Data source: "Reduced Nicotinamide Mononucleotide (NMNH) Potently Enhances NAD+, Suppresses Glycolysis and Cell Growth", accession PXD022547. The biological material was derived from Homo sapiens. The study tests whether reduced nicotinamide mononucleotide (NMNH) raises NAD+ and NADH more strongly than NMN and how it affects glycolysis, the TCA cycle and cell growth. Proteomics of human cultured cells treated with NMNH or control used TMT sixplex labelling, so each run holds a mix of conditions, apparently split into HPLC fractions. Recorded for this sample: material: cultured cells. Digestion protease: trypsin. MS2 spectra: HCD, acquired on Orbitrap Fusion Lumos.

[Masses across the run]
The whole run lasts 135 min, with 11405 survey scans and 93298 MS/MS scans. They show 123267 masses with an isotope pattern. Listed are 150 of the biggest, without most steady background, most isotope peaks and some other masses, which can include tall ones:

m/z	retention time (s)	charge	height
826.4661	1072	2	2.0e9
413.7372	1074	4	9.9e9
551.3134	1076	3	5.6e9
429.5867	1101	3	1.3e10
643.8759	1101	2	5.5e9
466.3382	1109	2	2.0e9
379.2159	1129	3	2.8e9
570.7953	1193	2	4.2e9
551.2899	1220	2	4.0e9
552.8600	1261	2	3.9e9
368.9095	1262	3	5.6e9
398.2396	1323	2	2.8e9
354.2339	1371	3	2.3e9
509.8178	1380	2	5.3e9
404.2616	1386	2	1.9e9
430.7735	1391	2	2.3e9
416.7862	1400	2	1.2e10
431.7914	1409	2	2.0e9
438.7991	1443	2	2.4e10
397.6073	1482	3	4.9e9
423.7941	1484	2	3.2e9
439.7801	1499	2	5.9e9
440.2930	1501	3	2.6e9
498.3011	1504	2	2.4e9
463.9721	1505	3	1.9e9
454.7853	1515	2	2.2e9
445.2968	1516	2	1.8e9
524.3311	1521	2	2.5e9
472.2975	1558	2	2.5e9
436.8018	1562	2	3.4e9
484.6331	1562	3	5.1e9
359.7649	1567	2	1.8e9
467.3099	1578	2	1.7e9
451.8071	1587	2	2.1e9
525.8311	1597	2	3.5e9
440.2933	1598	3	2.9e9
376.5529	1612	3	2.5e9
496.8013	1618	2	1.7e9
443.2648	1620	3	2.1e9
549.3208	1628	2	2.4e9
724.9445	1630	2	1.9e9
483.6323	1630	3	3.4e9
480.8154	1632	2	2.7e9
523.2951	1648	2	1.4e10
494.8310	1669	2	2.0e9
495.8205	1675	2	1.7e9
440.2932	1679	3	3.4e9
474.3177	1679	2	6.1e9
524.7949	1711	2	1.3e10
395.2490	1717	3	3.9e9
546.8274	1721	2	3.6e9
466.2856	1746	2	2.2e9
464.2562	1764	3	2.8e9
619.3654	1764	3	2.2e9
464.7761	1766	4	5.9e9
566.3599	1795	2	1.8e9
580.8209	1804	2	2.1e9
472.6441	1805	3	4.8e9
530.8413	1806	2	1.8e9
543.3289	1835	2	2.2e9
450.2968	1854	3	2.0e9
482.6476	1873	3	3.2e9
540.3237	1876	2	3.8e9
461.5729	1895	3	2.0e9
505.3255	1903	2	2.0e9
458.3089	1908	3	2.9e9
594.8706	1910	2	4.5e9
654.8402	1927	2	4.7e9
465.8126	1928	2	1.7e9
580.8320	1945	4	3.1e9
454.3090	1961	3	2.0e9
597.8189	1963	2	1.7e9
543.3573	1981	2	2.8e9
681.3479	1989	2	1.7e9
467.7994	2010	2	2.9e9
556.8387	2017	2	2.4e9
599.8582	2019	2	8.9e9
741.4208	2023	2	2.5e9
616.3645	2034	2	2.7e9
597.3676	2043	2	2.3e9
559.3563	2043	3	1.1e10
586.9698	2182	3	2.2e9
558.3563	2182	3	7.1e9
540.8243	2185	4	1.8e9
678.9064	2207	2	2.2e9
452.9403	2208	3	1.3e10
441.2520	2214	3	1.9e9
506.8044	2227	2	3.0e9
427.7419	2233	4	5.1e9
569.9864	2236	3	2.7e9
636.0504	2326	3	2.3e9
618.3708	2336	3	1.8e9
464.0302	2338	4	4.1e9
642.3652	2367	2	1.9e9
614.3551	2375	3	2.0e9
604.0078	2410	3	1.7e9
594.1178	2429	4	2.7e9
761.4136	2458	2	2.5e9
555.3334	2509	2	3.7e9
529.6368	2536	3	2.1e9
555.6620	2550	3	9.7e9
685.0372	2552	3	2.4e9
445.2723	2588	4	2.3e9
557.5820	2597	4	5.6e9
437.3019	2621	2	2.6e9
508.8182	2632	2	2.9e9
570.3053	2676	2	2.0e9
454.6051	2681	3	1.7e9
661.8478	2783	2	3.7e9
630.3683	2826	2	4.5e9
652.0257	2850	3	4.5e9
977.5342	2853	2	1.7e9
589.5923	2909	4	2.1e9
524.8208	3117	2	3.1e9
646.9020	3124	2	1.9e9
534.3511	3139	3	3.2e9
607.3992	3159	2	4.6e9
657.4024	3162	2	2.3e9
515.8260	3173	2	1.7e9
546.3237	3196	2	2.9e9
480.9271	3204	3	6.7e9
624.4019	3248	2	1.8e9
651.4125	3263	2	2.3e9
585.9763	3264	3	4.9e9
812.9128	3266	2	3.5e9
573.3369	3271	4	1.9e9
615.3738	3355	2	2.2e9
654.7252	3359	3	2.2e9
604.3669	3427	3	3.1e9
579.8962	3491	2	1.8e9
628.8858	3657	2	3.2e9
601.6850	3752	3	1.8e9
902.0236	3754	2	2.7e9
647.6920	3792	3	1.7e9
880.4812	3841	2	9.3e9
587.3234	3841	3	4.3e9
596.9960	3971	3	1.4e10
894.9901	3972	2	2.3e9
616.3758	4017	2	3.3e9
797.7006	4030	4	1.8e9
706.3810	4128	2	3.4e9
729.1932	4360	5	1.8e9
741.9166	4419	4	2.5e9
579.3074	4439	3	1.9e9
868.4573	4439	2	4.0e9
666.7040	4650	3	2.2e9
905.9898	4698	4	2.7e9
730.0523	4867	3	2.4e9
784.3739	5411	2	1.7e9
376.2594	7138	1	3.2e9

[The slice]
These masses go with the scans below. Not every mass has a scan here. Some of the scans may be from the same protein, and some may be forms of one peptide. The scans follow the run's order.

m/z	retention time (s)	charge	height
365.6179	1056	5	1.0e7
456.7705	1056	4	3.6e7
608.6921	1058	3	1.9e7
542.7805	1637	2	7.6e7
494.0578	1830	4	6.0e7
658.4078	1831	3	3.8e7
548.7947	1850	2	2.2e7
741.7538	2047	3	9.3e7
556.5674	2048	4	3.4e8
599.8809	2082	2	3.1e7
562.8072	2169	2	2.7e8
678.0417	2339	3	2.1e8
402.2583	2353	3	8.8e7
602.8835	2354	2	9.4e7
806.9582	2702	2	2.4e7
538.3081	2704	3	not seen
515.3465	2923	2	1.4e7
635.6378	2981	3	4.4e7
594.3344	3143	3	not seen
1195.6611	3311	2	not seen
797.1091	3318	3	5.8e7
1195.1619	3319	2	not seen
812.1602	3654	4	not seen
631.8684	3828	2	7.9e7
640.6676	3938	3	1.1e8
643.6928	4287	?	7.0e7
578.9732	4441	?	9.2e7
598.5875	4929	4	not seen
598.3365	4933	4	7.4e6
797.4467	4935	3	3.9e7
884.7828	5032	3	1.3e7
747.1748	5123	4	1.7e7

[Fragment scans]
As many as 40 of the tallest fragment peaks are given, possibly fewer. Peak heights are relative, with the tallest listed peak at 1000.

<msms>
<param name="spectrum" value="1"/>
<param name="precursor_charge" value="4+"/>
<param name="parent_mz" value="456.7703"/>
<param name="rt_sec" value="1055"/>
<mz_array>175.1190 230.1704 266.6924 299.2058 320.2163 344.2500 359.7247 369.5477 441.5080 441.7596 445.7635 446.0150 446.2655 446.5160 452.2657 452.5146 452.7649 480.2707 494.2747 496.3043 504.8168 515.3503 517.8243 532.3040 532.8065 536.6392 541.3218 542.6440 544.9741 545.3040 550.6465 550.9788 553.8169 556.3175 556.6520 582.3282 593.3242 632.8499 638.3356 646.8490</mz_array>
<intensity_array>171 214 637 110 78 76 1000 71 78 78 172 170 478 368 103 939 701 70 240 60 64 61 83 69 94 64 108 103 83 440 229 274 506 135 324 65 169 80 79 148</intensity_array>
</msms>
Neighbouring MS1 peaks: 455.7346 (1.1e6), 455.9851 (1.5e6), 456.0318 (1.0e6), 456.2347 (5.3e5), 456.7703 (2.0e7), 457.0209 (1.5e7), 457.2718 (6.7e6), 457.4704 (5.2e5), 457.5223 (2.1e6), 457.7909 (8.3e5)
Labelled peaks:
175.1190	y1+
266.6924	y2++
359.7247	y4++
494.2747	y7++
593.3242	y9++
480.2707	y11+++
320.2163	b3++
496.3043	b7++
553.8169	b8++
369.5477	b8+++
582.3282	b9++
646.8490	b10++
515.3503	y2-NH3+
545.3040	b8-NH3++
638.3356	b10-NH3++
452.2657	precursor-H2O++++
452.5146	precursor-NH3++++
230.1704	tag ion
452.7649	precursor-NH3++++ M+1
Peptide call: [TMT6plex]-RPRPTPGDGEK[TMT6plex]R
ID confidence: 99%
Other possibilities: none
From: PHD finger protein 23 (PHF23, Q9BUL5)

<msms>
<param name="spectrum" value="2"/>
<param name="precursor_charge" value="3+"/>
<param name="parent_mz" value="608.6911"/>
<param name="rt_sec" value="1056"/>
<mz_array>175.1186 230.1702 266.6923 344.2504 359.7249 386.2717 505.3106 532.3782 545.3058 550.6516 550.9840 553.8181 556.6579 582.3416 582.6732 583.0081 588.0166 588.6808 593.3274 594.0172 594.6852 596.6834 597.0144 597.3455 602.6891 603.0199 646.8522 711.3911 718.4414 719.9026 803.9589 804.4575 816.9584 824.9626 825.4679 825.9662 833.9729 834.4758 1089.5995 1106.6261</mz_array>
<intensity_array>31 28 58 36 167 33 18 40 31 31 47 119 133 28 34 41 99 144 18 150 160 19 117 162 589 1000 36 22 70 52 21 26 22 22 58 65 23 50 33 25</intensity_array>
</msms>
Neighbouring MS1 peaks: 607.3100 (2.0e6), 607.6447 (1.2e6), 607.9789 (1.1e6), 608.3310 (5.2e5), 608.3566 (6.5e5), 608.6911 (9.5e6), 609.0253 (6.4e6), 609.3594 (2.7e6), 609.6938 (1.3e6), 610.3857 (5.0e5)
The same neutral mass as scan 1, in a different charge state and at about the same time. Shared peaks include that scan's b8++, b10++, y1+, y2++, y4++ and y9++.
Labelled peaks:
175.1186	y1+
532.3782	y2+
266.6923	y2++
718.4414	y4+
359.7249	y4++
593.3274	y9++
719.9026	y11++
386.2717	b1+
1106.6261	b8+
553.8181	b8++
646.8522	b10++
711.3911	y11-NH3++
1089.5995	b8-NH3+
545.3058	b8-NH3++
816.9584	b11-NH3++
602.6891	precursor-H2O+++
603.0199	precursor-NH3+++
230.1702	tag ion
Peptide call: [TMT6plex]-RPRPTPGDGEK[TMT6plex]R
ID confidence: 90%
Other possibilities: none
From: PHD finger protein 23 (PHF23, Q9BUL5)

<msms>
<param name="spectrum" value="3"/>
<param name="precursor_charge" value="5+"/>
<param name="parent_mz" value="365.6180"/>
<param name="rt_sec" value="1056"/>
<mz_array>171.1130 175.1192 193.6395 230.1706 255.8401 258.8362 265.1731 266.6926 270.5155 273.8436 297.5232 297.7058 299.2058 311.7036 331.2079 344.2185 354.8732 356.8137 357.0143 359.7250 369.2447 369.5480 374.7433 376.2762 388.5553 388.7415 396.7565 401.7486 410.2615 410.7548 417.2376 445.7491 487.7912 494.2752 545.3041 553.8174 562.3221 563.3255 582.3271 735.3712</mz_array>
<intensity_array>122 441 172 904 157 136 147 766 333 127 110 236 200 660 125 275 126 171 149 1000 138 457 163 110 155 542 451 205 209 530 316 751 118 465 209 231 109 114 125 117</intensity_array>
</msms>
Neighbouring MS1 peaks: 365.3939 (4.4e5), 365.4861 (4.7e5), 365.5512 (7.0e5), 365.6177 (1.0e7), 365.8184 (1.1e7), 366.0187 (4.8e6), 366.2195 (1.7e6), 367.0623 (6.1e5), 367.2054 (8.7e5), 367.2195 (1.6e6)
The same neutral mass as scan 1, in a different charge state and at about the same time. Recurring here: scan 1's b8++, b8+++, b9++, y1+, y2++, y4++ and y7++.
Labelled peaks:
175.1192	y1+
266.6926	y2++
359.7250	y4++
417.2376	y5++
445.7491	y6++
494.2752	y7++
193.6395	b1++
553.8174	b8++
369.5480	b8+++
582.3271	b9++
388.5553	b9+++
311.7036	b3-NH3++
410.2615	b5-H2O++
410.7548	b5-NH3++
487.7912	b7-NH3++
545.3041	b8-NH3++
230.1706	tag ion
Peptide call: [TMT6plex]-RPRPTPGDGEK[TMT6plex]R
ID confidence: 99%
Other possibilities: none
From: PHD finger protein 23 (PHF23, Q9BUL5)

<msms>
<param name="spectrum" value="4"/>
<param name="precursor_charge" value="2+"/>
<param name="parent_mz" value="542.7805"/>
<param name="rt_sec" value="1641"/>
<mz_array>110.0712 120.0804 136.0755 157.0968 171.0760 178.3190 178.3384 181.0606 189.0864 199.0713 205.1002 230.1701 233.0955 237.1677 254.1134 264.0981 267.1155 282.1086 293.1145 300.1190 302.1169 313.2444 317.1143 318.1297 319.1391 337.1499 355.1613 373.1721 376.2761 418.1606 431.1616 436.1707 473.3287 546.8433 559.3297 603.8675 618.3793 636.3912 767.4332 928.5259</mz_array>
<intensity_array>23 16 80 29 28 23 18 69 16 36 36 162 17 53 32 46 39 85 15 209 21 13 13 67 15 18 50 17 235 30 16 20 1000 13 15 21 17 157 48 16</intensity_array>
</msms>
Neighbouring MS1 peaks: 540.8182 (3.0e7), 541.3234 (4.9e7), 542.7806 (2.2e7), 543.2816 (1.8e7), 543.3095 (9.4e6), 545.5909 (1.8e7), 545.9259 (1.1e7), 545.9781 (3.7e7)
Labelled peaks:
376.2761	y1+
473.3287	y2+
636.3912	y3+
767.4332	y4+
318.1297	b3+
618.3793	y3-H2O+
199.0713	b2-H2O+
300.1190	b3-H2O+
431.1616	b4-H2O+
189.0864	a2+
205.1002	int(TM-CO)
233.0955	int(TM)
136.0755	Imm-Y
230.1701	tag ion
Peptide call: ESTMYPK[TMT6plex]
ID confidence: 95%
Other possibilities: none
From: Protein RCC2 (RCC2, Q9P258)

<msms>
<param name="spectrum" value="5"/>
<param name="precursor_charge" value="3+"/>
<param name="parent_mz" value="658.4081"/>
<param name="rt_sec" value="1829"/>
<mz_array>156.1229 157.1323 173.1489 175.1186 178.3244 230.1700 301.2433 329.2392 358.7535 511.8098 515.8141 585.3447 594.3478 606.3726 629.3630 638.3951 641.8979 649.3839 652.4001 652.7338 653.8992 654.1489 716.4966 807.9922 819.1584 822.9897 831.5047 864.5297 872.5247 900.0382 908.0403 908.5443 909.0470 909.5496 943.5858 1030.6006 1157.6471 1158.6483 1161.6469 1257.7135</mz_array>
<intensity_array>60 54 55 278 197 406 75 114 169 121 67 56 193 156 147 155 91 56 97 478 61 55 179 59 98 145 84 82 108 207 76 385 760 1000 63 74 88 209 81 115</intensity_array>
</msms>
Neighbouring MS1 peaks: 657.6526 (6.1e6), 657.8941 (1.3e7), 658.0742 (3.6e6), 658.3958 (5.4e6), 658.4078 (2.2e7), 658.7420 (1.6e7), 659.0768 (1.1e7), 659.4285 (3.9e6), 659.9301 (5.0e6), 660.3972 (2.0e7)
Labelled peaks:
175.1186	y1+
716.4966	y4+
358.7535	y4++
1030.6006	y7+
515.8141	y7++
822.9897	y10++
329.2392	b1+
943.5858	b4+
1257.7135	b7+
629.3630	b7++
807.9922	b8++
864.5297	b9++
900.0382	b10++
301.2433	a1+
652.4001	precursor-H2O+++
652.7338	precursor-NH3+++
230.1700	tag ion
Peptide call: [TMT6plex]-VQK[TMT6plex]EQADK[TMT6plex]LAR
ID confidence: 99%
Other possibilities: none
From: Ras-related protein Rab-13 (RAB13, P51153)

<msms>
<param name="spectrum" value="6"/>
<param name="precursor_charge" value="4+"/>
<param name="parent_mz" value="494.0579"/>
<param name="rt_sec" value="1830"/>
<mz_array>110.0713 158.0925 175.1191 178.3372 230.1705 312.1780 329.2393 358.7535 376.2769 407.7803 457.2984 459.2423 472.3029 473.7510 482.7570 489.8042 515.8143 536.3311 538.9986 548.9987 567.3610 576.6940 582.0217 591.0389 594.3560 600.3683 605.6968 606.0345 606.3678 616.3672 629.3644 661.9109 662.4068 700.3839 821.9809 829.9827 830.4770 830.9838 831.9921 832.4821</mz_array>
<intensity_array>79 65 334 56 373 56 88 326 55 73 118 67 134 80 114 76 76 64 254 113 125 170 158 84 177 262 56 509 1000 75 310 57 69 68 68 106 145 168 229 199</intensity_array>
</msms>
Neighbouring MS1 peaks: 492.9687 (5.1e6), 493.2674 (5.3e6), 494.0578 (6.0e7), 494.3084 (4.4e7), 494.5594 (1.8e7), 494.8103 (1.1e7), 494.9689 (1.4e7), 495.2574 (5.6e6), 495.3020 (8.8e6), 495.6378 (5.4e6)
The same neutral mass as scan 5, in a different charge state and at about the same time. Shared peaks include that scan's b1+, b7++, y1+, y4++ and y7++.
Labelled peaks:
175.1191	y1+
358.7535	y4++
515.8143	y7++
548.9987	y10+++
329.2393	b1+
457.2984	b2+
407.7803	b3++
472.3029	b4++
536.3311	b5++
629.3644	b7++
538.9986	b8+++
576.6940	b9+++
600.3683	b10+++
158.0925	y1-NH3+
489.8042	precursor-NH3++++
230.1705	tag ion
Peptide call: [TMT6plex]-VQK[TMT6plex]EQADK[TMT6plex]LAR
ID confidence: 99%
Other possibilities: none
From: Ras-related protein Rab-13 (RAB13, P51153)

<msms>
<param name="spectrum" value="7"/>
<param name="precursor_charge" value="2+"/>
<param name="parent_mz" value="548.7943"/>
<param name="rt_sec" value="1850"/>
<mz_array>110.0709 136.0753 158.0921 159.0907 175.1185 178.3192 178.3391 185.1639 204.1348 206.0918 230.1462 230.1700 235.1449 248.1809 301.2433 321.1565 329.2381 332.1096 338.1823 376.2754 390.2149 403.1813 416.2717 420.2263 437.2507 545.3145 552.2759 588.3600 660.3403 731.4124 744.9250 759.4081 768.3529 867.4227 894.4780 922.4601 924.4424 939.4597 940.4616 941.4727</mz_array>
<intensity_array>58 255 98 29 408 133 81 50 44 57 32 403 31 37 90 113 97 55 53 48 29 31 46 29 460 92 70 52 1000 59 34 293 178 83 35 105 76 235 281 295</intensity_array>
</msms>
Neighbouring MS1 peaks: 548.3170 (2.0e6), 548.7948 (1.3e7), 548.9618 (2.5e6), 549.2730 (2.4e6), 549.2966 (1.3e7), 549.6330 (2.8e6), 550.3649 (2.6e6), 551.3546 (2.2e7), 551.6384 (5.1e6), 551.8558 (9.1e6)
Labelled peaks:
175.1185	y1+
338.1823	y2+
437.2507	y3+
552.2759	y4+
768.3529	y6+
329.2381	b1+
416.2717	b2+
545.3145	b3+
660.3403	b4+
759.4081	b5+
158.0921	y1-NH3+
321.1565	y2-NH3+
420.2263	y3-NH3+
301.2433	a1+
731.4124	a5+
332.1096	int(SED)
136.0753	Imm-Y
230.1700	tag ion
Peptide call: [TMT6plex]-VSEDVYR
ID confidence: 99%
Other possibilities: none
From: Carnitine O-acetyltransferase (CRAT, P43155)

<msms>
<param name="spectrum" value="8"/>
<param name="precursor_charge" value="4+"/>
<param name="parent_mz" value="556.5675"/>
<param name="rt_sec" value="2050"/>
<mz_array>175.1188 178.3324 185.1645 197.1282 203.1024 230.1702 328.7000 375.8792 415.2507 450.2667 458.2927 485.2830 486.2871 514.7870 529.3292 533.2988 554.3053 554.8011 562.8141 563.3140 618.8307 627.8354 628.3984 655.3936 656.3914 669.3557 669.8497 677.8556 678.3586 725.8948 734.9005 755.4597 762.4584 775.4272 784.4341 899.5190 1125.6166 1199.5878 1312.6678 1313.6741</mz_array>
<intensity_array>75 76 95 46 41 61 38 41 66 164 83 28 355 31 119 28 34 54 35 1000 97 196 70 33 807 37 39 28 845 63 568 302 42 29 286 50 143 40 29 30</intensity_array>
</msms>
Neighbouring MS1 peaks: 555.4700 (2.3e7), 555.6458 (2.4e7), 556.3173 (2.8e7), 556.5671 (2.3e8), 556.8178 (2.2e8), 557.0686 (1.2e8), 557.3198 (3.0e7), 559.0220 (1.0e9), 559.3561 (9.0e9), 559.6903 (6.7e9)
Labelled peaks:
175.1188	y1+
899.5190	y5+
450.2667	y5++
514.7870	y6++
1125.6166	y7+
563.3140	y7++
375.8792	y7+++
627.8354	y8++
678.3586	y9++
734.9005	y10++
784.4341	y11++
415.2507	b3+
486.2871	b4+
656.3914	b6+
755.4597	b7+
554.3053	y7-H2O++
554.8011	y7-NH3++
618.8307	y8-H2O++
669.3557	y9-H2O++
669.8497	y9-NH3++
725.8948	y10-H2O++
775.4272	y11-H2O++
458.2927	a4+
628.3984	a6+
230.1702	tag ion
Peptide call: [TMT6plex]-AGGAAVVITEPEHTK[TMT6plex]ER
ID confidence: 99%
Other possibilities: none
From: Protein RCC2 (RCC2, Q9P258)

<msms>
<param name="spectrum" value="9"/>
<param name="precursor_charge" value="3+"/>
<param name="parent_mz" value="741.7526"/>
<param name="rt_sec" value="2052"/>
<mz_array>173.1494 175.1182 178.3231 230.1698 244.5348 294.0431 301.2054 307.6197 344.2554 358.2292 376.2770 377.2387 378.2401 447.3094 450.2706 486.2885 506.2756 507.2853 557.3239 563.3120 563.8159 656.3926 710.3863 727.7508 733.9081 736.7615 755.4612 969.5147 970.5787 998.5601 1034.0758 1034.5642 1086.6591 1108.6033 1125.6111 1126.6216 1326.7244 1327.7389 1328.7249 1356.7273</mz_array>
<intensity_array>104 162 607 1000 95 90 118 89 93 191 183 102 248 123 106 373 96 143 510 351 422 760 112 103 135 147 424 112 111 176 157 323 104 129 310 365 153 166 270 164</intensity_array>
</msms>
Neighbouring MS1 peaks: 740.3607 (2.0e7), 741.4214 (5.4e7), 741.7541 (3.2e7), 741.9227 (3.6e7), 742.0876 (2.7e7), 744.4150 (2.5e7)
Same neutral mass as scan 8, at another charge and at about the same time. The peaks in common include scan 8's b4+, b6+, b7+, y1+, y5++, y7+ and y7++.
Labelled peaks:
175.1182	y1+
450.2706	y5++
1125.6111	y7+
563.3120	y7++
301.2054	b1+
358.2292	b2+
486.2885	b4+
557.3239	b5+
656.3926	b6+
755.4612	b7+
506.2756	y6-NH3++
1108.6033	y7-NH3+
230.1698	tag ion
563.8159	y7++ M+1
1126.6216	y7+ M+1
Peptide call: [TMT6plex]-AGGAAVVITEPEHTK[TMT6plex]ER
ID confidence: 99%
Other possibilities: none
From: Protein RCC2 (RCC2, Q9P258)

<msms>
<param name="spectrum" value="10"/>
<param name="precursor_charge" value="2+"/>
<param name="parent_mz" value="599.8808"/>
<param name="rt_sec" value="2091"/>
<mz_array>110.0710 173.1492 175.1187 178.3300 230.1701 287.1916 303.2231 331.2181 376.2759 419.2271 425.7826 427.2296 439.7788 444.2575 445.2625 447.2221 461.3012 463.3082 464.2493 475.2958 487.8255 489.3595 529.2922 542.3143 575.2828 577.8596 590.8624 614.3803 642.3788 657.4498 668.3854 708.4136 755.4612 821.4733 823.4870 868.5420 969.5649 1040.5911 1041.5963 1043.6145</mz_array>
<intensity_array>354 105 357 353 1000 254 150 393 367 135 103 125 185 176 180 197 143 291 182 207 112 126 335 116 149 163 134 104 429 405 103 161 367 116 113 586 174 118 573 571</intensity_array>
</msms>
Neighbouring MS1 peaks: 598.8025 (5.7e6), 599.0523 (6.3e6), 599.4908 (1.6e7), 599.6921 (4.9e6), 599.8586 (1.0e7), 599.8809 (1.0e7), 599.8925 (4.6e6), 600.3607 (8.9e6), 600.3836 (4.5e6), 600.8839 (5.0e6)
Labelled peaks:
376.2759	y1+
489.3595	y2+
657.4498	y4+
868.5420	y6+
331.2181	b1+
542.3143	b3+
823.4870	b6+
303.2231	a1+
230.1701	tag ion
Peptide call: [TMT6plex]-TPNPALK[TMT6plex]
ID confidence: 95%
Other possibilities: none
From: Chondroitin sulfate proteoglycan 4 (CSPG4, Q6UVK1)

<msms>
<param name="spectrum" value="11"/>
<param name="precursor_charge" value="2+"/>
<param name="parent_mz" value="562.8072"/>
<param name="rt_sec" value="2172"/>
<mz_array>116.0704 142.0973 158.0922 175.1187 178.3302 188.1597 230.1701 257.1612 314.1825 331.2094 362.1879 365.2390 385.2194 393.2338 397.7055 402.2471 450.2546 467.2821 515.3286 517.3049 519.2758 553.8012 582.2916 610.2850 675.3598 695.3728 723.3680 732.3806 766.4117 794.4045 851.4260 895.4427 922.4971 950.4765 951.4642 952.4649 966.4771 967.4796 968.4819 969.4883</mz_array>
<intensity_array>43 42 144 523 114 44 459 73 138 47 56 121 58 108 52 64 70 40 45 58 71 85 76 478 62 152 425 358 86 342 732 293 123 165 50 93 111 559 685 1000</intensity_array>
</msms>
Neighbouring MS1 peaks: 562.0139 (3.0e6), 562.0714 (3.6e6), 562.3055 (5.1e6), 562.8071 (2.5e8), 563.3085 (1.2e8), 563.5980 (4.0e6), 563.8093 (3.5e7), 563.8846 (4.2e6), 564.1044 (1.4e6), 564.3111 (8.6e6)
Labelled peaks:
175.1187	y1+
331.2094	y3+
402.2471	y4+
515.3286	y5+
675.3598	y6+
732.3806	y7+
393.2338	b1+
450.2546	b2+
610.2850	b3+
723.3680	b4+
794.4045	b5+
851.4260	b6+
158.0922	y1-NH3+
257.1612	y2-NH3+
314.1825	y3-NH3+
385.2194	y4-NH3+
365.2390	a1+
582.2916	a3+
695.3728	a4+
766.4117	a5+
553.8012	precursor-H2O++
230.1701	tag ion
Peptide call: [TMT6plex]-YGC[Carbamidomethyl]LAGVR
ID confidence: 99%
Other possibilities: none
From: Protein RCC2 (RCC2, Q9P258)

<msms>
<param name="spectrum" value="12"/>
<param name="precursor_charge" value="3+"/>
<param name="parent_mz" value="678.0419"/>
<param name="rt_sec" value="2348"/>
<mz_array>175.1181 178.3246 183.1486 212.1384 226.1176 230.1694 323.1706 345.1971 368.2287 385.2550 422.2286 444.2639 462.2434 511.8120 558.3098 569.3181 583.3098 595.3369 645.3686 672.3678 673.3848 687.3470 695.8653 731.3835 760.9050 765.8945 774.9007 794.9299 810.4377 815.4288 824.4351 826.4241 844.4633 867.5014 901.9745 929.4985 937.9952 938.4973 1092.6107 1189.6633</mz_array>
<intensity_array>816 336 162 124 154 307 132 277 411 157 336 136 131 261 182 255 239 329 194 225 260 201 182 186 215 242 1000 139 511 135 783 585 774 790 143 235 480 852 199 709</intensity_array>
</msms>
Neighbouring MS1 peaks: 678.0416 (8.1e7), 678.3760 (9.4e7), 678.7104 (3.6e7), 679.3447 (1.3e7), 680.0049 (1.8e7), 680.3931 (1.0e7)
Labelled peaks:
175.1181	y1+
385.2550	y3+
867.5014	y8+
1092.6107	y10+
1189.6633	y11+
595.3369	y11++
673.3848	y12++
794.9299	y14++
844.4633	y15++
345.1971	b1+
444.2639	b2+
558.3098	b3+
687.3470	b4+
422.2286	b5++
583.3098	b8++
695.8653	b10++
731.3835	b11++
774.9007	b12++
824.4351	b13++
929.4985	b15++
368.2287	y3-NH3+
826.4241	b5-NH3+
462.2434	b6-NH3++
765.8945	b12-H2O++
815.4288	b13-H2O++
672.3678	precursor-NH3+++
226.1176	int(PQ)
323.1706	int(PPQ)
230.1694	tag ion
Peptide call: [TMT6plex]-DVNERPPQPQASVPLR
ID confidence: 99%
Other possibilities: none
From: Chondroitin sulfate proteoglycan 4 (CSPG4, Q6UVK1)

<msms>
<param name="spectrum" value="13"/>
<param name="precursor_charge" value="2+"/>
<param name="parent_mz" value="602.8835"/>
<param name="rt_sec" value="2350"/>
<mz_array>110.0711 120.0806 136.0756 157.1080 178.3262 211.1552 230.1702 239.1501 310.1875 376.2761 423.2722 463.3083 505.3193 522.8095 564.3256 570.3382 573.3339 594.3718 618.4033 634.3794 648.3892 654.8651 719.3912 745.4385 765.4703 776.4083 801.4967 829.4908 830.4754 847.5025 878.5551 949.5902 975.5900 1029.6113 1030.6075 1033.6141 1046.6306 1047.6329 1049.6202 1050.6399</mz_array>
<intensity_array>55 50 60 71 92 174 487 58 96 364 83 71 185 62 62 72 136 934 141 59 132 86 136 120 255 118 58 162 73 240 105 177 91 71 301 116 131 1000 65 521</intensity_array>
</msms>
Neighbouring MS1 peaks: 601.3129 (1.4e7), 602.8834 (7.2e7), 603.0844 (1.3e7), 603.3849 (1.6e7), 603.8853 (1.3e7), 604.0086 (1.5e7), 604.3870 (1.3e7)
Labelled peaks:
376.2761	y1+
505.3193	y2+
618.4033	y3+
765.4703	y4+
878.5551	y5+
949.5902	y6+
829.4908	b7+
239.1501	b2-NH3+
310.1875	b3-NH3+
423.2722	b4-NH3+
570.3382	b5-NH3+
801.4967	a7+
594.3718	precursor-NH3++
120.0806	Imm-F
230.1702	tag ion
Peptide call: RVAIFIEK[TMT6plex]
ID confidence: 99%
Other possibilities: none
From: Protein RCC2 (RCC2, Q9P258)

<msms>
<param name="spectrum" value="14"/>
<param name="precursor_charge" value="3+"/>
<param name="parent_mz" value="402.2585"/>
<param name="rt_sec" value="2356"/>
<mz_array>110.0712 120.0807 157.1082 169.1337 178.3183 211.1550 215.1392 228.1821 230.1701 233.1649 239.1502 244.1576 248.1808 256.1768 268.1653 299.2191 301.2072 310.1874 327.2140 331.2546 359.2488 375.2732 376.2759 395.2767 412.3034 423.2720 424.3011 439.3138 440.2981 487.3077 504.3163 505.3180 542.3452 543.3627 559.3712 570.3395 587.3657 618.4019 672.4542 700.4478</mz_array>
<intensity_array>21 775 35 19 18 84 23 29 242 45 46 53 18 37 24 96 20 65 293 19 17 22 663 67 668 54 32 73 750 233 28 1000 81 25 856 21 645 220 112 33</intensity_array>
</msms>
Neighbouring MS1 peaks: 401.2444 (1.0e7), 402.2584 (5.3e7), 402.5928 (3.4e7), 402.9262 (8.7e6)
Same neutral mass as scan 13, at another charge and at about the same time. Recurring here: scan 13's y1+, y2+ and y3+.
Labelled peaks:
376.2759	y1+
505.3180	y2+
618.4019	y3+
256.1768	b2+
327.2140	b3+
440.2981	b4+
587.3657	b5+
700.4478	b6+
359.2488	y1-NH3+
487.3077	y2-H2O+
244.1576	y2-H2O++
239.1502	b2-NH3+
120.0807	b2-NH3++
310.1874	b3-NH3+
423.2720	b4-NH3+
570.3395	b5-NH3+
228.1821	a2+
299.2191	a3+
412.3034	a4+
559.3712	a5+
672.4542	a6+
230.1701	tag ion
Peptide call: RVAIFIEK[TMT6plex]
ID confidence: 99%
Other possibilities: none
From: Protein RCC2 (RCC2, Q9P258)

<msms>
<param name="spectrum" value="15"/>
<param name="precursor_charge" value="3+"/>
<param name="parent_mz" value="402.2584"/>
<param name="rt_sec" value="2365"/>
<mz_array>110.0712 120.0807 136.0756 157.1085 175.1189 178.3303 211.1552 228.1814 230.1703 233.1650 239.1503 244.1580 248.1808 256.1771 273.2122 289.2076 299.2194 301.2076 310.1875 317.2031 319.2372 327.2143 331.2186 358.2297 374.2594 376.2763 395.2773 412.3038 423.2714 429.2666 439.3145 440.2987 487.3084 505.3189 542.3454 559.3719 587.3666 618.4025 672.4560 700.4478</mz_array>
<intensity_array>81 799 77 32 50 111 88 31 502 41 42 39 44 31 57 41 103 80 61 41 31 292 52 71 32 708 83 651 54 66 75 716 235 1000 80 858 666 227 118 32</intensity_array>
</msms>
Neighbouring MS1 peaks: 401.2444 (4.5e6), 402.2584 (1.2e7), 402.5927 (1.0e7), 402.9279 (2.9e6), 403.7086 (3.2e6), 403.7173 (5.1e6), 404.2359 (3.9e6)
Same precursor as scan 14 and at about the same time. Recurring here: scan 14's b2+, b3+, b4+, b5+, b6+, y1+, y2+ and y3+.
Labelled peaks:
376.2763	y1+
505.3189	y2+
618.4025	y3+
317.2031	y6+++
256.1771	b2+
327.2143	b3+
440.2987	b4+
587.3666	b5+
700.4478	b6+
487.3084	y2-H2O+
244.1580	y2-H2O++
239.1503	b2-NH3+
120.0807	b2-NH3++
310.1875	b3-NH3+
423.2714	b4-NH3+
228.1814	a2+
299.2194	a3+
412.3038	a4+
559.3719	a5+
672.4560	a6+
230.1703	tag ion
Peptide call: RVAIFIEK[TMT6plex]
ID confidence: 99%
Other possibilities: none
From: Protein RCC2 (RCC2, Q9P258)

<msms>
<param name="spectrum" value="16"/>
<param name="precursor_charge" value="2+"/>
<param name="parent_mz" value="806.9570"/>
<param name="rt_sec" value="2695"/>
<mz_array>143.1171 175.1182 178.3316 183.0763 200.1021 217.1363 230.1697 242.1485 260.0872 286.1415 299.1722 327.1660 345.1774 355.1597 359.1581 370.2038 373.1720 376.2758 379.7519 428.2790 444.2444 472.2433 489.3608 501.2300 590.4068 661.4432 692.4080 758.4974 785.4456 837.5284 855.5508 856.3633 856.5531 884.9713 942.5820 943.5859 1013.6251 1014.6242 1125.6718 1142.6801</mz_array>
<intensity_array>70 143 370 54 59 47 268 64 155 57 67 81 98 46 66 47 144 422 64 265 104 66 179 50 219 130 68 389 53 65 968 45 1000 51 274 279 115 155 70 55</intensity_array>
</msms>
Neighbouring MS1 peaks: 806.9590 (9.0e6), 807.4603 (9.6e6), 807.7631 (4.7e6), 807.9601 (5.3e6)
Labelled peaks:
376.2758	y1+
489.3608	y2+
590.4068	y3+
661.4432	y4+
758.4974	y5+
855.5508	y6+
942.5820	y7+
1013.6251	y8+
359.1581	b4+
472.2433	b5+
444.2444	a5+
200.1021	int(QA)
242.1485	int(LQ)
260.0872	int(SDG)
286.1415	int(DGL)
299.1722	int(GLQ)
373.1720	int(SDGL)
230.1697	tag ion
856.5531	y6+ M+1
943.5859	y7+ M+1
Peptide call: VSDGLQASPPATLK[TMT6plex]
ID confidence: 99%
Other possibilities: none
From: Chondroitin sulfate proteoglycan 4 (CSPG4, Q6UVK1)

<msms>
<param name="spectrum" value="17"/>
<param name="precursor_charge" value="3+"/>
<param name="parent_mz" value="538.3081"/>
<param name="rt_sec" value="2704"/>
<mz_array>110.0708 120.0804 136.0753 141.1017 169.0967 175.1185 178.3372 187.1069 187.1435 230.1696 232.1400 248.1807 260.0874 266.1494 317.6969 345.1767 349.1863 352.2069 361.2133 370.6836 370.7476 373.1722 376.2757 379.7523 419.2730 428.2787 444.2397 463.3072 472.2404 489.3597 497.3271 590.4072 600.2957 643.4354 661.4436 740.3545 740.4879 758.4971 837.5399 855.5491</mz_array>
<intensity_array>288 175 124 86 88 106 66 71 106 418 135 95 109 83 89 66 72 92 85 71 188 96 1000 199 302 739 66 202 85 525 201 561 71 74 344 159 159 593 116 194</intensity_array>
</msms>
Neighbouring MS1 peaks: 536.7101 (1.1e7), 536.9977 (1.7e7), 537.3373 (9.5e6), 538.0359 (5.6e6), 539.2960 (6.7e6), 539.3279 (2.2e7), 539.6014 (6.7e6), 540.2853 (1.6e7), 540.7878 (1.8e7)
The same neutral mass as scan 16, in a different charge state and at about the same time. The peaks in common include scan 16's b5+, y1+, y2+, y3+, y4+, y5+ and y6+.
Labelled peaks:
376.2757	y1+
489.3597	y2+
590.4072	y3+
661.4436	y4+
758.4971	y5+
379.7523	y5++
855.5491	y6+
428.2787	y6++
187.1069	b2+
472.2404	b5+
600.2957	b6+
643.4354	y4-H2O+
740.4879	y5-H2O+
370.7476	y5-H2O++
837.5399	y6-H2O+
419.2730	y6-H2O++
169.0967	b2-H2O+
740.3545	b8-H2O+
260.0874	int(SDG)
266.1494	int(PPA)
373.1722	int(SDGL)
230.1696	tag ion
Peptide call: VSDGLQASPPATLK[TMT6plex]
ID confidence: 99%
Other possibilities: none
From: Chondroitin sulfate proteoglycan 4 (CSPG4, Q6UVK1)

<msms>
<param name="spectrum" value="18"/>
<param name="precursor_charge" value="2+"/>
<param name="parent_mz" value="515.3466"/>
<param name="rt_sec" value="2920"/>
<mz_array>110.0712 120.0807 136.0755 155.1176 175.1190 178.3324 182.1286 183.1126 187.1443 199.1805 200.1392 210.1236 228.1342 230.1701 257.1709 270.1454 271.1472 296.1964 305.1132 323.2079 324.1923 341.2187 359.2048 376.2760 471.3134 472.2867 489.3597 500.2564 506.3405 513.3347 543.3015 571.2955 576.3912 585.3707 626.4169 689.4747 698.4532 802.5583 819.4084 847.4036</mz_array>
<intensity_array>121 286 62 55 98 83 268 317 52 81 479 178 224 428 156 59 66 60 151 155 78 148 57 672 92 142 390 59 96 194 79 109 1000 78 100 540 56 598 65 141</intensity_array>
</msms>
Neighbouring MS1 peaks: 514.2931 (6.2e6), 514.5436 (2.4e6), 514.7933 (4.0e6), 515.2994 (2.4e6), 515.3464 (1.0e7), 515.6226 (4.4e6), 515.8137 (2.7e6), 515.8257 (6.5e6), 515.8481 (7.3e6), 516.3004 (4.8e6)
Labelled peaks:
376.2760	y1+
489.3597	y2+
576.3912	y3+
689.4747	y4+
802.5583	y5+
228.1342	b2+
341.2187	b3+
210.1236	b2-H2O+
323.2079	b3-H2O+
324.1923	b3-NH3+
200.1392	a2+
506.3405	precursor-H2O++
230.1701	tag ion
Peptide call: QVLLSLK[TMT6plex]
ID confidence: 99%
Other possibilities: none
From: Chondroitin sulfate proteoglycan 4 (CSPG4, Q6UVK1)

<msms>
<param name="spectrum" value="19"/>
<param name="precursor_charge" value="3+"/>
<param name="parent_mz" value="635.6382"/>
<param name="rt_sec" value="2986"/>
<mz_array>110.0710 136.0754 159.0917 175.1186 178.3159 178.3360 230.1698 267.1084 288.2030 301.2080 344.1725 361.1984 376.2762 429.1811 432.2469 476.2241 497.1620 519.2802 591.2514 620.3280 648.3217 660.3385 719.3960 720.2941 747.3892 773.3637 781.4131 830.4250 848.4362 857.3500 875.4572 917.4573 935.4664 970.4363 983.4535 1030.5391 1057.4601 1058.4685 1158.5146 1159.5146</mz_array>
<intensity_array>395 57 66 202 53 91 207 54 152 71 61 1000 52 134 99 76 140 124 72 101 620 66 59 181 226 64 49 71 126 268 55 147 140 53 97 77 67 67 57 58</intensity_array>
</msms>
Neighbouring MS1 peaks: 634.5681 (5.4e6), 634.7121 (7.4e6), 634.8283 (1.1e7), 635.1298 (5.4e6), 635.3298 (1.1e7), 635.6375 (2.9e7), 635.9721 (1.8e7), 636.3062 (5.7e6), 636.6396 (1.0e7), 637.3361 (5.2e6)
Labelled peaks:
175.1186	y1+
361.1984	y2+
476.2241	y3+
591.2514	y4+
720.2941	y5+
857.3500	y6+
429.1811	y6++
970.4363	y7+
1057.4601	y8+
1158.5146	y9+
301.2080	b1+
432.2469	b2+
519.2802	b3+
648.3217	b4+
747.3892	b5+
848.4362	b6+
935.4664	b7+
344.1725	y2-NH3+
830.4250	b6-H2O+
917.4573	b7-H2O+
1030.5391	b8-H2O+
620.3280	a4+
719.3960	a5+
267.1084	int(HE)
497.1620	int(HEDD)
110.0710	Imm-H
159.0917	Imm-W
230.1698	tag ion
1058.4685	y8+ M+1
1159.5146	y9+ M+1
Peptide call: [TMT6plex]-AMSEVTSLHEDDWR
ID confidence: 99%
Other possibilities: none
From: Lipolysis-stimulated lipoprotein receptor (LSR, Q86X29)

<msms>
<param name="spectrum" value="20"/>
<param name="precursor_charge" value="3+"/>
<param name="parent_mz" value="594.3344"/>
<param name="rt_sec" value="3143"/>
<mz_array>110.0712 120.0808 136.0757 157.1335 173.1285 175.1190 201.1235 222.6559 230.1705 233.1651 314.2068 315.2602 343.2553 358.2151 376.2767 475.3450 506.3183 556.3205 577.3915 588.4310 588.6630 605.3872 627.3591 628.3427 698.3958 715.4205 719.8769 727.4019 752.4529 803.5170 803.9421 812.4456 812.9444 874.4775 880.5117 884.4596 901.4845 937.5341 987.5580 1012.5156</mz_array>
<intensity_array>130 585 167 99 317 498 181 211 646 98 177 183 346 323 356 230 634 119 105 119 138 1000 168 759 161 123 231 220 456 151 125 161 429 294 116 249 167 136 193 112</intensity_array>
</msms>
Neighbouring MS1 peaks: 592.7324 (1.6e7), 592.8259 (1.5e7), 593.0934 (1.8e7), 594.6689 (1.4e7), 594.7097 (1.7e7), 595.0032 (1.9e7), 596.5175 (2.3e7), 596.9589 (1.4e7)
Labelled peaks:
175.1190	y1+
222.6559	y3++
715.4205	y6+
358.2151	y6++
901.4845	y8+
719.8769	y12++
343.2553	b1+
506.3183	b2+
605.3872	b3+
752.4529	b4+
880.5117	b5+
937.5341	b6+
803.9421	b12++
556.3205	y4-NH3+
627.3591	y5-NH3+
698.3958	y6-NH3+
884.4596	y8-NH3+
1012.5156	y9-NH3+
315.2602	a1+
577.3915	a3+
588.6630	precursor-NH3+++
120.0808	Imm-F
136.0757	Imm-Y
230.1705	tag ion
Peptide call: [TMT6plex]-IYVFQGEAAEIRR
ID confidence: 99%
Other possibilities: none
From: Chondroitin sulfate proteoglycan 4 (CSPG4, Q6UVK1)

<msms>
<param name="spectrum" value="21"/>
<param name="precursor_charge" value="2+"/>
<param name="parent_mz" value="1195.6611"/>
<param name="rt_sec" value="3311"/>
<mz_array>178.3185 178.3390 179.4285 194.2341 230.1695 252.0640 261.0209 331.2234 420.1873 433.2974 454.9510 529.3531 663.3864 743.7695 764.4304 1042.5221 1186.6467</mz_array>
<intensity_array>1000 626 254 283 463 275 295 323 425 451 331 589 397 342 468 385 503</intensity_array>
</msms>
Labelled peaks:
433.2974	y2+
663.3864	y4+
764.4304	y5+
529.3531	b3+
1186.6467	precursor-NH3++
230.1695	tag ion
Peptide call: [TMT6plex]-TVVSGSC[Carbamidomethyl]AAHSLLITTEGK[TMT6plex] with an M+1 precursor
ID confidence: 90%
Other possibilities: none
From: Protein RCC2 (RCC2, Q9P258)

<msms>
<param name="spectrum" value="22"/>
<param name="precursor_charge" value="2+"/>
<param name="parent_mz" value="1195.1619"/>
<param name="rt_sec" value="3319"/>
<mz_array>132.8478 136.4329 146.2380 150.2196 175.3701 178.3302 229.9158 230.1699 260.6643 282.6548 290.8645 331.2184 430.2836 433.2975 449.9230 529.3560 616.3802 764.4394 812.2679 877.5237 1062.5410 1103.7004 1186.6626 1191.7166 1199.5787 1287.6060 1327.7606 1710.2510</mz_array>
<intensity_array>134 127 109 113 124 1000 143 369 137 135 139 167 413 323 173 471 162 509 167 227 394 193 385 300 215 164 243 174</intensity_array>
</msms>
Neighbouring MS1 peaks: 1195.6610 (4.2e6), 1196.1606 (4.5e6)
Labelled peaks:
433.2975	y2+
764.4394	y5+
877.5237	y6+
1103.7004	y8+
1327.7606	y10+
331.2184	b1+
430.2836	b2+
529.3560	b3+
616.3802	b4+
1062.5410	b9+
1186.6626	precursor-NH3++
230.1699	tag ion
Peptide call: [TMT6plex]-TVVSGSC[Carbamidomethyl]AAHSLLITTEGK[TMT6plex]
ID confidence: 99%
Other possibilities: none
From: Protein RCC2 (RCC2, Q9P258)

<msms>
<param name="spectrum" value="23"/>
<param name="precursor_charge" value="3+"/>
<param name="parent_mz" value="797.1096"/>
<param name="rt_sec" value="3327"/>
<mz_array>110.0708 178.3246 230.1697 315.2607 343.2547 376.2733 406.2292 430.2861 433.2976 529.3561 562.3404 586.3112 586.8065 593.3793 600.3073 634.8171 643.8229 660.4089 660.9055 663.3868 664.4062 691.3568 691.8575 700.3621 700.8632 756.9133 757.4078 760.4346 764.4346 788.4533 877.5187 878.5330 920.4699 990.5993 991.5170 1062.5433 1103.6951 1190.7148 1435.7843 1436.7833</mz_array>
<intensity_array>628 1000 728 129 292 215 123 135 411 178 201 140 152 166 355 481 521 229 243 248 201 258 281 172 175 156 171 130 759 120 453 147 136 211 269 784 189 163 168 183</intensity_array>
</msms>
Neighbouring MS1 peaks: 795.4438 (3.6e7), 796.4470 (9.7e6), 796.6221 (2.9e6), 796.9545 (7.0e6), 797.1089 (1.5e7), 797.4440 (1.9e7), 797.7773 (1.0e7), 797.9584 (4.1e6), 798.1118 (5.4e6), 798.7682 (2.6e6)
Same neutral mass as scan 22, in a different charge state and at about the same time. The peaks in common include scan 22's b2+, b3+, b9+, y2+, y5+, y6+ and y8+.
Labelled peaks:
376.2733	y1+
433.2976	y2+
562.3404	y3+
663.3868	y4+
764.4346	y5+
877.5187	y6+
990.5993	y7+
1103.6951	y8+
1190.7148	y9+
430.2861	b2+
529.3561	b3+
760.4346	b6+
920.4699	b7+
991.5170	b8+
1062.5433	b9+
600.3073	b10++
643.8229	b11++
700.3621	b12++
756.9133	b13++
634.8171	b11-H2O++
691.3568	b12-H2O++
110.0708	Imm-H
230.1697	tag ion
691.8575	b12-H2O++ M+1
700.8632	b12++ M+1
Peptide call: [TMT6plex]-TVVSGSC[Carbamidomethyl]AAHSLLITTEGK[TMT6plex]
ID confidence: 99%
Other possibilities: none
From: Protein RCC2 (RCC2, Q9P258)

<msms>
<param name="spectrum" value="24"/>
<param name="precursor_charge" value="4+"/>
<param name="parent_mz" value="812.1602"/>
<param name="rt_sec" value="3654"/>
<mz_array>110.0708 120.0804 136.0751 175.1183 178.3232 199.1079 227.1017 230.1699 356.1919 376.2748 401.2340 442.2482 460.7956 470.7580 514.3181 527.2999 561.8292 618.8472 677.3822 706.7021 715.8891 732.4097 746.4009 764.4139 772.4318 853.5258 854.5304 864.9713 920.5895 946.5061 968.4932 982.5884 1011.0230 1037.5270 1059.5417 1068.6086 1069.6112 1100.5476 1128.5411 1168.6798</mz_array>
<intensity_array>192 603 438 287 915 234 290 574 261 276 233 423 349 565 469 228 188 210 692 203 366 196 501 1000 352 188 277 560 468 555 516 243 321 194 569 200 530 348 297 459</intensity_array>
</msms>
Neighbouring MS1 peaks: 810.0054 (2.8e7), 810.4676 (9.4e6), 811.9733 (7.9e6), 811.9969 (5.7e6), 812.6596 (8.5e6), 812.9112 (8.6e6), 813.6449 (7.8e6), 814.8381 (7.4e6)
Labelled peaks:
175.1183	y1+
920.5895	y6+
460.7956	y6++
561.8292	y8++
618.8472	y9++
715.8891	y11++
772.4318	y12++
864.9713	y14++
946.5061	y15++
1011.0230	y16++
1059.5417	y17++
706.7021	y17+++
401.2340	b2+
514.3181	b3+
677.3822	b4+
764.4139	b5+
968.4932	b7+
1128.5411	b8+
746.4009	b5-H2O+
199.1079	int(PE-CO)
227.1017	int(PE)
356.1919	int(GQLG)
110.0708	Imm-H
120.0804	Imm-F
136.0751	Imm-Y
230.1699	tag ion
Peptide call: [TMT6plex]-GNLYSFGC[Carbamidomethyl]PEYGQLGHNSDGK[TMT6plex]FIAR
ID confidence: 99%
Other possibilities: none
From: Protein RCC2 (RCC2, Q9P258)

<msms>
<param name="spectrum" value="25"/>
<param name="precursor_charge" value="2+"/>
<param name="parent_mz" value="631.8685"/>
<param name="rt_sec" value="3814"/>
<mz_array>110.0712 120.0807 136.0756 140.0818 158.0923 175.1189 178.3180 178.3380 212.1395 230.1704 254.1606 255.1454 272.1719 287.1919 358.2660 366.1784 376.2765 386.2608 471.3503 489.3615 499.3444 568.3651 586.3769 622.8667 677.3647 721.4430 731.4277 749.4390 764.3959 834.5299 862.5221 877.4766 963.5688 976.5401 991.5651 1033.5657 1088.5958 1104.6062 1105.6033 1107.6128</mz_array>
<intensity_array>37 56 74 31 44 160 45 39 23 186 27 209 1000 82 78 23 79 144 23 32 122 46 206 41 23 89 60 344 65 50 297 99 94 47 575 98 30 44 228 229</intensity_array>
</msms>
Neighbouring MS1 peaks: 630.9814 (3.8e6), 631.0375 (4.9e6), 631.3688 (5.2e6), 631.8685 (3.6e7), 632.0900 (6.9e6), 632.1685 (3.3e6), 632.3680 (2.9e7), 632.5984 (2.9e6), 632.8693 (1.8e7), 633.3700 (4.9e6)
Labelled peaks:
175.1189	y1+
272.1719	y2+
677.3647	y5+
764.3959	y6+
877.4766	y7+
976.5401	y8+
287.1919	b1+
386.2608	b2+
499.3444	b3+
586.3769	b4+
749.4390	b5+
862.5221	b6+
991.5651	b7+
158.0923	y1-NH3+
254.1606	y2-H2O+
255.1454	y2-NH3+
568.3651	b4-H2O+
731.4277	b5-H2O+
358.2660	a2+
471.3503	a3+
721.4430	a5+
834.5299	a6+
963.5688	a7+
622.8667	precursor-H2O++
136.0756	Imm-Y
230.1704	tag ion
Peptide call: [TMT6plex]-GVLSYLEPR
ID confidence: 99%
Other possibilities: none
From: Chondroitin sulfate proteoglycan 4 (CSPG4, Q6UVK1)

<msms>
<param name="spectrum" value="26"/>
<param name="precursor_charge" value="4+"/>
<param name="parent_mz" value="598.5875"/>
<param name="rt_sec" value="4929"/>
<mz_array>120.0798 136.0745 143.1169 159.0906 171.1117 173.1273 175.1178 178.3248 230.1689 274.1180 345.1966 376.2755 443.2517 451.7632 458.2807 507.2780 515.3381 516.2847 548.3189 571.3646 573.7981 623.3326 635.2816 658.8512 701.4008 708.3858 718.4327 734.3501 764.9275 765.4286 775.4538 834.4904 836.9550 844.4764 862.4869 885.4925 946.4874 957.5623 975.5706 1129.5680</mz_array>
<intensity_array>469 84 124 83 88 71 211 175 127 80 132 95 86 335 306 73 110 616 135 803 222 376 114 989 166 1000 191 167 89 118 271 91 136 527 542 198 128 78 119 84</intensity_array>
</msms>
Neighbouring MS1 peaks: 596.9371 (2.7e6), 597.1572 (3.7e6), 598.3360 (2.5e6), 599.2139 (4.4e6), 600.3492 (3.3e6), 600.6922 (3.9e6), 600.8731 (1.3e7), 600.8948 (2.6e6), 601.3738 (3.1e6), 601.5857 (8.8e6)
Labelled peaks:
175.1178	y1+
548.3189	y4+
451.7632	y7++
516.2847	y8++
573.7981	y9++
623.3326	y10++
658.8512	y11++
708.3858	y12++
764.9275	y13++
836.9550	y15++
345.1966	b1+
458.2807	b2+
571.3646	b3+
718.4327	b4+
775.4538	b5+
862.4869	b6+
975.5706	b7+
885.4925	y7-NH3+
443.2517	y7-NH3++
507.2780	y8-H2O++
1129.5680	y9-NH3+
844.4764	b6-H2O+
957.5623	b7-H2O+
834.4904	a6+
143.1169	int(VA-CO)
171.1117	int(VA)
120.0798	Imm-F
136.0745	Imm-Y
230.1689	tag ion
765.4286	y13++ M+1
Peptide call: [TMT6plex]-DLLFGSIVAVDEPTRPIYR with an M+1 precursor
ID confidence: 99%
Other possibilities: none
From: Chondroitin sulfate proteoglycan 4 (CSPG4, Q6UVK1)

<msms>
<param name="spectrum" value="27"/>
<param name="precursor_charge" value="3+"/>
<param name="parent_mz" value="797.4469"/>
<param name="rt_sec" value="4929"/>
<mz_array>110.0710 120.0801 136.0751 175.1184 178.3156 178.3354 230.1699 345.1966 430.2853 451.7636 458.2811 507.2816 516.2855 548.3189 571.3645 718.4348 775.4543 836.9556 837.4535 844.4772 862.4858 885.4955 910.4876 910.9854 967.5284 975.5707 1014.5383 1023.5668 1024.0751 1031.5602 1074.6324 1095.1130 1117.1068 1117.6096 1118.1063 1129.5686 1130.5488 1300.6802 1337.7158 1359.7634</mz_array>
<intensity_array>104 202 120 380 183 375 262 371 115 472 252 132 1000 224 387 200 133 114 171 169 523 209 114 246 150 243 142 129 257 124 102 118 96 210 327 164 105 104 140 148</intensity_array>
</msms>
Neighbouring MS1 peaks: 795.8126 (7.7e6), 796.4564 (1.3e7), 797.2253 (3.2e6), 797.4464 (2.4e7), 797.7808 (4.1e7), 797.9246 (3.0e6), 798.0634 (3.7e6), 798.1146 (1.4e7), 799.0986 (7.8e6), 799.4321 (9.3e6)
Labelled peaks:
175.1184	y1+
548.3189	y4+
451.7636	y7++
1031.5602	y8+
516.2855	y8++
836.9556	y15++
910.4876	y16++
1023.5668	y18++
345.1966	b1+
458.2811	b2+
571.3645	b3+
718.4348	b4+
775.4543	b5+
862.4858	b6+
975.5707	b7+
1074.6324	b8+
1359.7634	b11+
885.4955	y7-NH3+
1014.5383	y8-NH3+
507.2816	y8-H2O++
1129.5686	y9-NH3+
844.4772	b6-H2O+
430.2853	a2+
120.0801	Imm-F
136.0751	Imm-Y
230.1699	tag ion
837.4535	y15++ M+1
910.9854	y16++ M+1
1024.0751	y18++ M+1
Peptide call: [TMT6plex]-DLLFGSIVAVDEPTRPIYR
ID confidence: 99%
Other possibilities: none
From: Chondroitin sulfate proteoglycan 4 (CSPG4, Q6UVK1)

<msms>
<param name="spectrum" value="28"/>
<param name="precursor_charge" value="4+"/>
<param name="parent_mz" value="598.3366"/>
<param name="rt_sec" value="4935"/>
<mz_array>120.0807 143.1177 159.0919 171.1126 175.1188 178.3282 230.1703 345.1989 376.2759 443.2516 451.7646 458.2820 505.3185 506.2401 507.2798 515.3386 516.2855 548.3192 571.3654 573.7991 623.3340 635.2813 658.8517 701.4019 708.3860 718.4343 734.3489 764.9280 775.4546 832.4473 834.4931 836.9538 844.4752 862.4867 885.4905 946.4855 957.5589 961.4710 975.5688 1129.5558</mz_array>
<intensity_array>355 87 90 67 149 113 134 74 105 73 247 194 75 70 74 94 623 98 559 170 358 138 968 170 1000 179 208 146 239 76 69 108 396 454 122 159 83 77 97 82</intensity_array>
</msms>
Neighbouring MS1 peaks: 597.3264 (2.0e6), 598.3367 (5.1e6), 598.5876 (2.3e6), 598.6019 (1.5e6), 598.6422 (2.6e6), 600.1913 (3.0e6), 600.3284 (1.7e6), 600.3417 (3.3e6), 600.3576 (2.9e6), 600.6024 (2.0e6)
The same neutral mass as scan 27, at another charge and at about the same time. The peaks in common include that scan's b5+, b6+, b7+, y1+, y4+, y7++, y8++ and y15++.
Labelled peaks:
175.1188	y1+
548.3192	y4+
451.7646	y7++
516.2855	y8++
573.7991	y9++
623.3340	y10++
658.8517	y11++
708.3860	y12++
764.9280	y13++
836.9538	y15++
345.1989	b1+
458.2820	b2+
571.3654	b3+
718.4343	b4+
775.4546	b5+
862.4867	b6+
975.5688	b7+
885.4905	y7-NH3+
443.2516	y7-NH3++
507.2798	y8-H2O++
1129.5558	y9-NH3+
844.4752	b6-H2O+
957.5589	b7-H2O+
834.4931	a6+
143.1177	int(VA-CO)
171.1126	int(VA)
120.0807	Imm-F
230.1703	tag ion
Peptide call: [TMT6plex]-DLLFGSIVAVDEPTRPIYR
ID confidence: 99%
Other possibilities: none
From: Chondroitin sulfate proteoglycan 4 (CSPG4, Q6UVK1)

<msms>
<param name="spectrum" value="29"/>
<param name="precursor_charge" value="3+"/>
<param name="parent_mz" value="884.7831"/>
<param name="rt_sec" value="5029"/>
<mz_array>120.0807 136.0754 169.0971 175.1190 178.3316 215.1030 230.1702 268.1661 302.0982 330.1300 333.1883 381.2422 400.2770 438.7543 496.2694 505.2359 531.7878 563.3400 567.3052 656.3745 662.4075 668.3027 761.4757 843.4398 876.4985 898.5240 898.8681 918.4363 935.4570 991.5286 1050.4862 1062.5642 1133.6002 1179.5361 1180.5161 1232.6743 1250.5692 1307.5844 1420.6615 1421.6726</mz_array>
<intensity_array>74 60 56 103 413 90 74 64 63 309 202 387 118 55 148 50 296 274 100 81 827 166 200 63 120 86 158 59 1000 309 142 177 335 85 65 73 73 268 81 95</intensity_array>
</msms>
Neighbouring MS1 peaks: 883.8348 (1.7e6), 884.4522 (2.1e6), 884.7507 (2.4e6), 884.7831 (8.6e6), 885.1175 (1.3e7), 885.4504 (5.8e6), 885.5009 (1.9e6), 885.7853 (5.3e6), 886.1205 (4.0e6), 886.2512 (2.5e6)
Labelled peaks:
175.1190	y1+
333.1883	y3+
505.2359	y5+
668.3027	y6+
935.4570	y9+
1050.4862	y10+
1179.5361	y11+
1250.5692	y12+
1307.5844	y13+
1420.6615	y14+
400.2770	b2+
563.3400	b3+
662.4075	b4+
761.4757	b5+
876.4985	b6+
991.5286	b7+
1062.5642	b8+
1133.6002	b9+
1232.6743	b10+
918.4363	y9-NH3+
169.0971	int(PA)
215.1030	int(VD)
268.1661	int(PAV)
302.0982	int(DDA)
330.1300	int(VDD)
136.0754	Imm-Y
230.1702	tag ion
1421.6726	y14+ M+1
Peptide call: [TMT6plex]-AVYVVDDAAVLGAEDPAVYGDSAR
ID confidence: 99%
Other possibilities: none
From: Protein KTI12 homolog (KTI12, Q96EK9)

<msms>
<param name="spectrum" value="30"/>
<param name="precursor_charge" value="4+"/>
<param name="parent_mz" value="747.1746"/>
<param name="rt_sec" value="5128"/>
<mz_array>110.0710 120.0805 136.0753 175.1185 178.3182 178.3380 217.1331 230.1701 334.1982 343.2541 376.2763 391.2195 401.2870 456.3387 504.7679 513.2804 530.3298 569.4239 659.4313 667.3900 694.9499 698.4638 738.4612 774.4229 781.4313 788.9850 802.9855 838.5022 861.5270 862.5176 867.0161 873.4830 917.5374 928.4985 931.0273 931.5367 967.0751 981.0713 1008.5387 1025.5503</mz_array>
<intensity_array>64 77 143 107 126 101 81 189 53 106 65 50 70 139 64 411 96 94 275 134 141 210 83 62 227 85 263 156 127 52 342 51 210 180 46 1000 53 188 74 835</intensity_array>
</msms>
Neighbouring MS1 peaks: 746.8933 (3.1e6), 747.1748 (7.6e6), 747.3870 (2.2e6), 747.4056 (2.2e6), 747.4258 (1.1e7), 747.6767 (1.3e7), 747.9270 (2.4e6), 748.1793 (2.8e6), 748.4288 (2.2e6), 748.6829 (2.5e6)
Labelled peaks:
175.1185	y1+
401.2870	y3+
530.3298	y4+
667.3900	y5+
334.1982	y5++
781.4313	y6+
391.2195	y6++
928.4985	y7+
1025.5503	y8+
513.2804	y8++
343.2541	b1+
456.3387	b2+
569.4239	b3+
698.4638	b4+
861.5270	b5+
659.4313	b7++
694.9499	b8++
738.4612	b9++
802.9855	b10++
838.5022	b11++
867.0161	b12++
931.5367	b13++
981.0713	b14++
504.7679	y8-NH3++
110.0710	Imm-H
120.0805	Imm-F
136.0753	Imm-Y
230.1701	tag ion
Peptide call: [TMT6plex]-LILEYVK[TMT6plex]ASEAGEVPFNHEILR
ID confidence: 99%
Other possibilities: none
From: COP9 signalosome complex subunit 6 (COPS6, Q7L5N1)

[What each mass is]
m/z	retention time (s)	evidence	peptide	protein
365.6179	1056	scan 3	[TMT6plex]-RPRPTPGDGEK[TMT6plex]R	PHF23
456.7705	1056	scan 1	[TMT6plex]-RPRPTPGDGEK[TMT6plex]R	PHF23
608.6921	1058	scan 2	[TMT6plex]-RPRPTPGDGEK[TMT6plex]R	PHF23
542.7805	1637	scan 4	ESTMYPK[TMT6plex]	RCC2
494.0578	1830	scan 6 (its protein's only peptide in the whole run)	[TMT6plex]-VQK[TMT6plex]EQADK[TMT6plex]LAR	RAB13 (rests on one peptide)
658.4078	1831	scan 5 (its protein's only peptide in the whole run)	[TMT6plex]-VQK[TMT6plex]EQADK[TMT6plex]LAR	RAB13 (rests on one peptide)
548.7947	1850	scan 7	[TMT6plex]-VSEDVYR	CRAT
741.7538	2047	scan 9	[TMT6plex]-AGGAAVVITEPEHTK[TMT6plex]ER	RCC2
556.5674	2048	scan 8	[TMT6plex]-AGGAAVVITEPEHTK[TMT6plex]ER	RCC2
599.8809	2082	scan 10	[TMT6plex]-TPNPALK[TMT6plex]	CSPG4
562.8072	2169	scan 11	[TMT6plex]-YGC[Carbamidomethyl]LAGVR	RCC2
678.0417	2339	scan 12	[TMT6plex]-DVNERPPQPQASVPLR	CSPG4
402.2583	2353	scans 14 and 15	RVAIFIEK[TMT6plex]	RCC2
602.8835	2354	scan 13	RVAIFIEK[TMT6plex]	RCC2
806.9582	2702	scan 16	VSDGLQASPPATLK[TMT6plex]	CSPG4
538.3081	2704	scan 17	VSDGLQASPPATLK[TMT6plex]	CSPG4
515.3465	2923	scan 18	QVLLSLK[TMT6plex]	CSPG4
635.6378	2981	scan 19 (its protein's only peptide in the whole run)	[TMT6plex]-AMSEVTSLHEDDWR	LSR (rests on one peptide)
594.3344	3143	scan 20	[TMT6plex]-IYVFQGEAAEIRR	CSPG4
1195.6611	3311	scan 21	[TMT6plex]-TVVSGSC[Carbamidomethyl]AAHSLLITTEGK[TMT6plex] with an M+1 precursor	RCC2
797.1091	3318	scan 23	[TMT6plex]-TVVSGSC[Carbamidomethyl]AAHSLLITTEGK[TMT6plex]	RCC2
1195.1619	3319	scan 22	[TMT6plex]-TVVSGSC[Carbamidomethyl]AAHSLLITTEGK[TMT6plex]	RCC2
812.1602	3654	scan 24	[TMT6plex]-GNLYSFGC[Carbamidomethyl]PEYGQLGHNSDGK[TMT6plex]FIAR	RCC2
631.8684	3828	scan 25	[TMT6plex]-GVLSYLEPR	CSPG4
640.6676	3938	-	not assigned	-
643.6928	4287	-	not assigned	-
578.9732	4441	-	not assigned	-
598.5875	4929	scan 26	[TMT6plex]-DLLFGSIVAVDEPTRPIYR with an M+1 precursor	CSPG4
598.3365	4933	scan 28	[TMT6plex]-DLLFGSIVAVDEPTRPIYR	CSPG4
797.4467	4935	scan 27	[TMT6plex]-DLLFGSIVAVDEPTRPIYR	CSPG4
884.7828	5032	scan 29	[TMT6plex]-AVYVVDDAAVLGAEDPAVYGDSAR	KTI12
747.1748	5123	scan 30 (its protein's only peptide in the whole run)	[TMT6plex]-LILEYVK[TMT6plex]ASEAGEVPFNHEILR	COPS6 (rests on one peptide)

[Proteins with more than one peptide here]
- Scans 4, 8, 9, 11, 13, 14, 15, 21, 22, 23 and 24: 6 peptides of Protein RCC2 (RCC2, Q9P258). These scans cover residues 78-94, 142-149, 152-170, 273-297, 311-318 and 416-422 of its 522 residues.
- Scans 10, 12, 16, 17, 18, 20, 25, 26, 27 and 28: 7 peptides of Chondroitin sulfate proteoglycan 4 (CSPG4, Q6UVK1). These scans cover residues 311-319, 642-655, 1062-1080, 1247-1259, 1579-1585, 1827-1842 and 2310-2316 of its 2322 residues.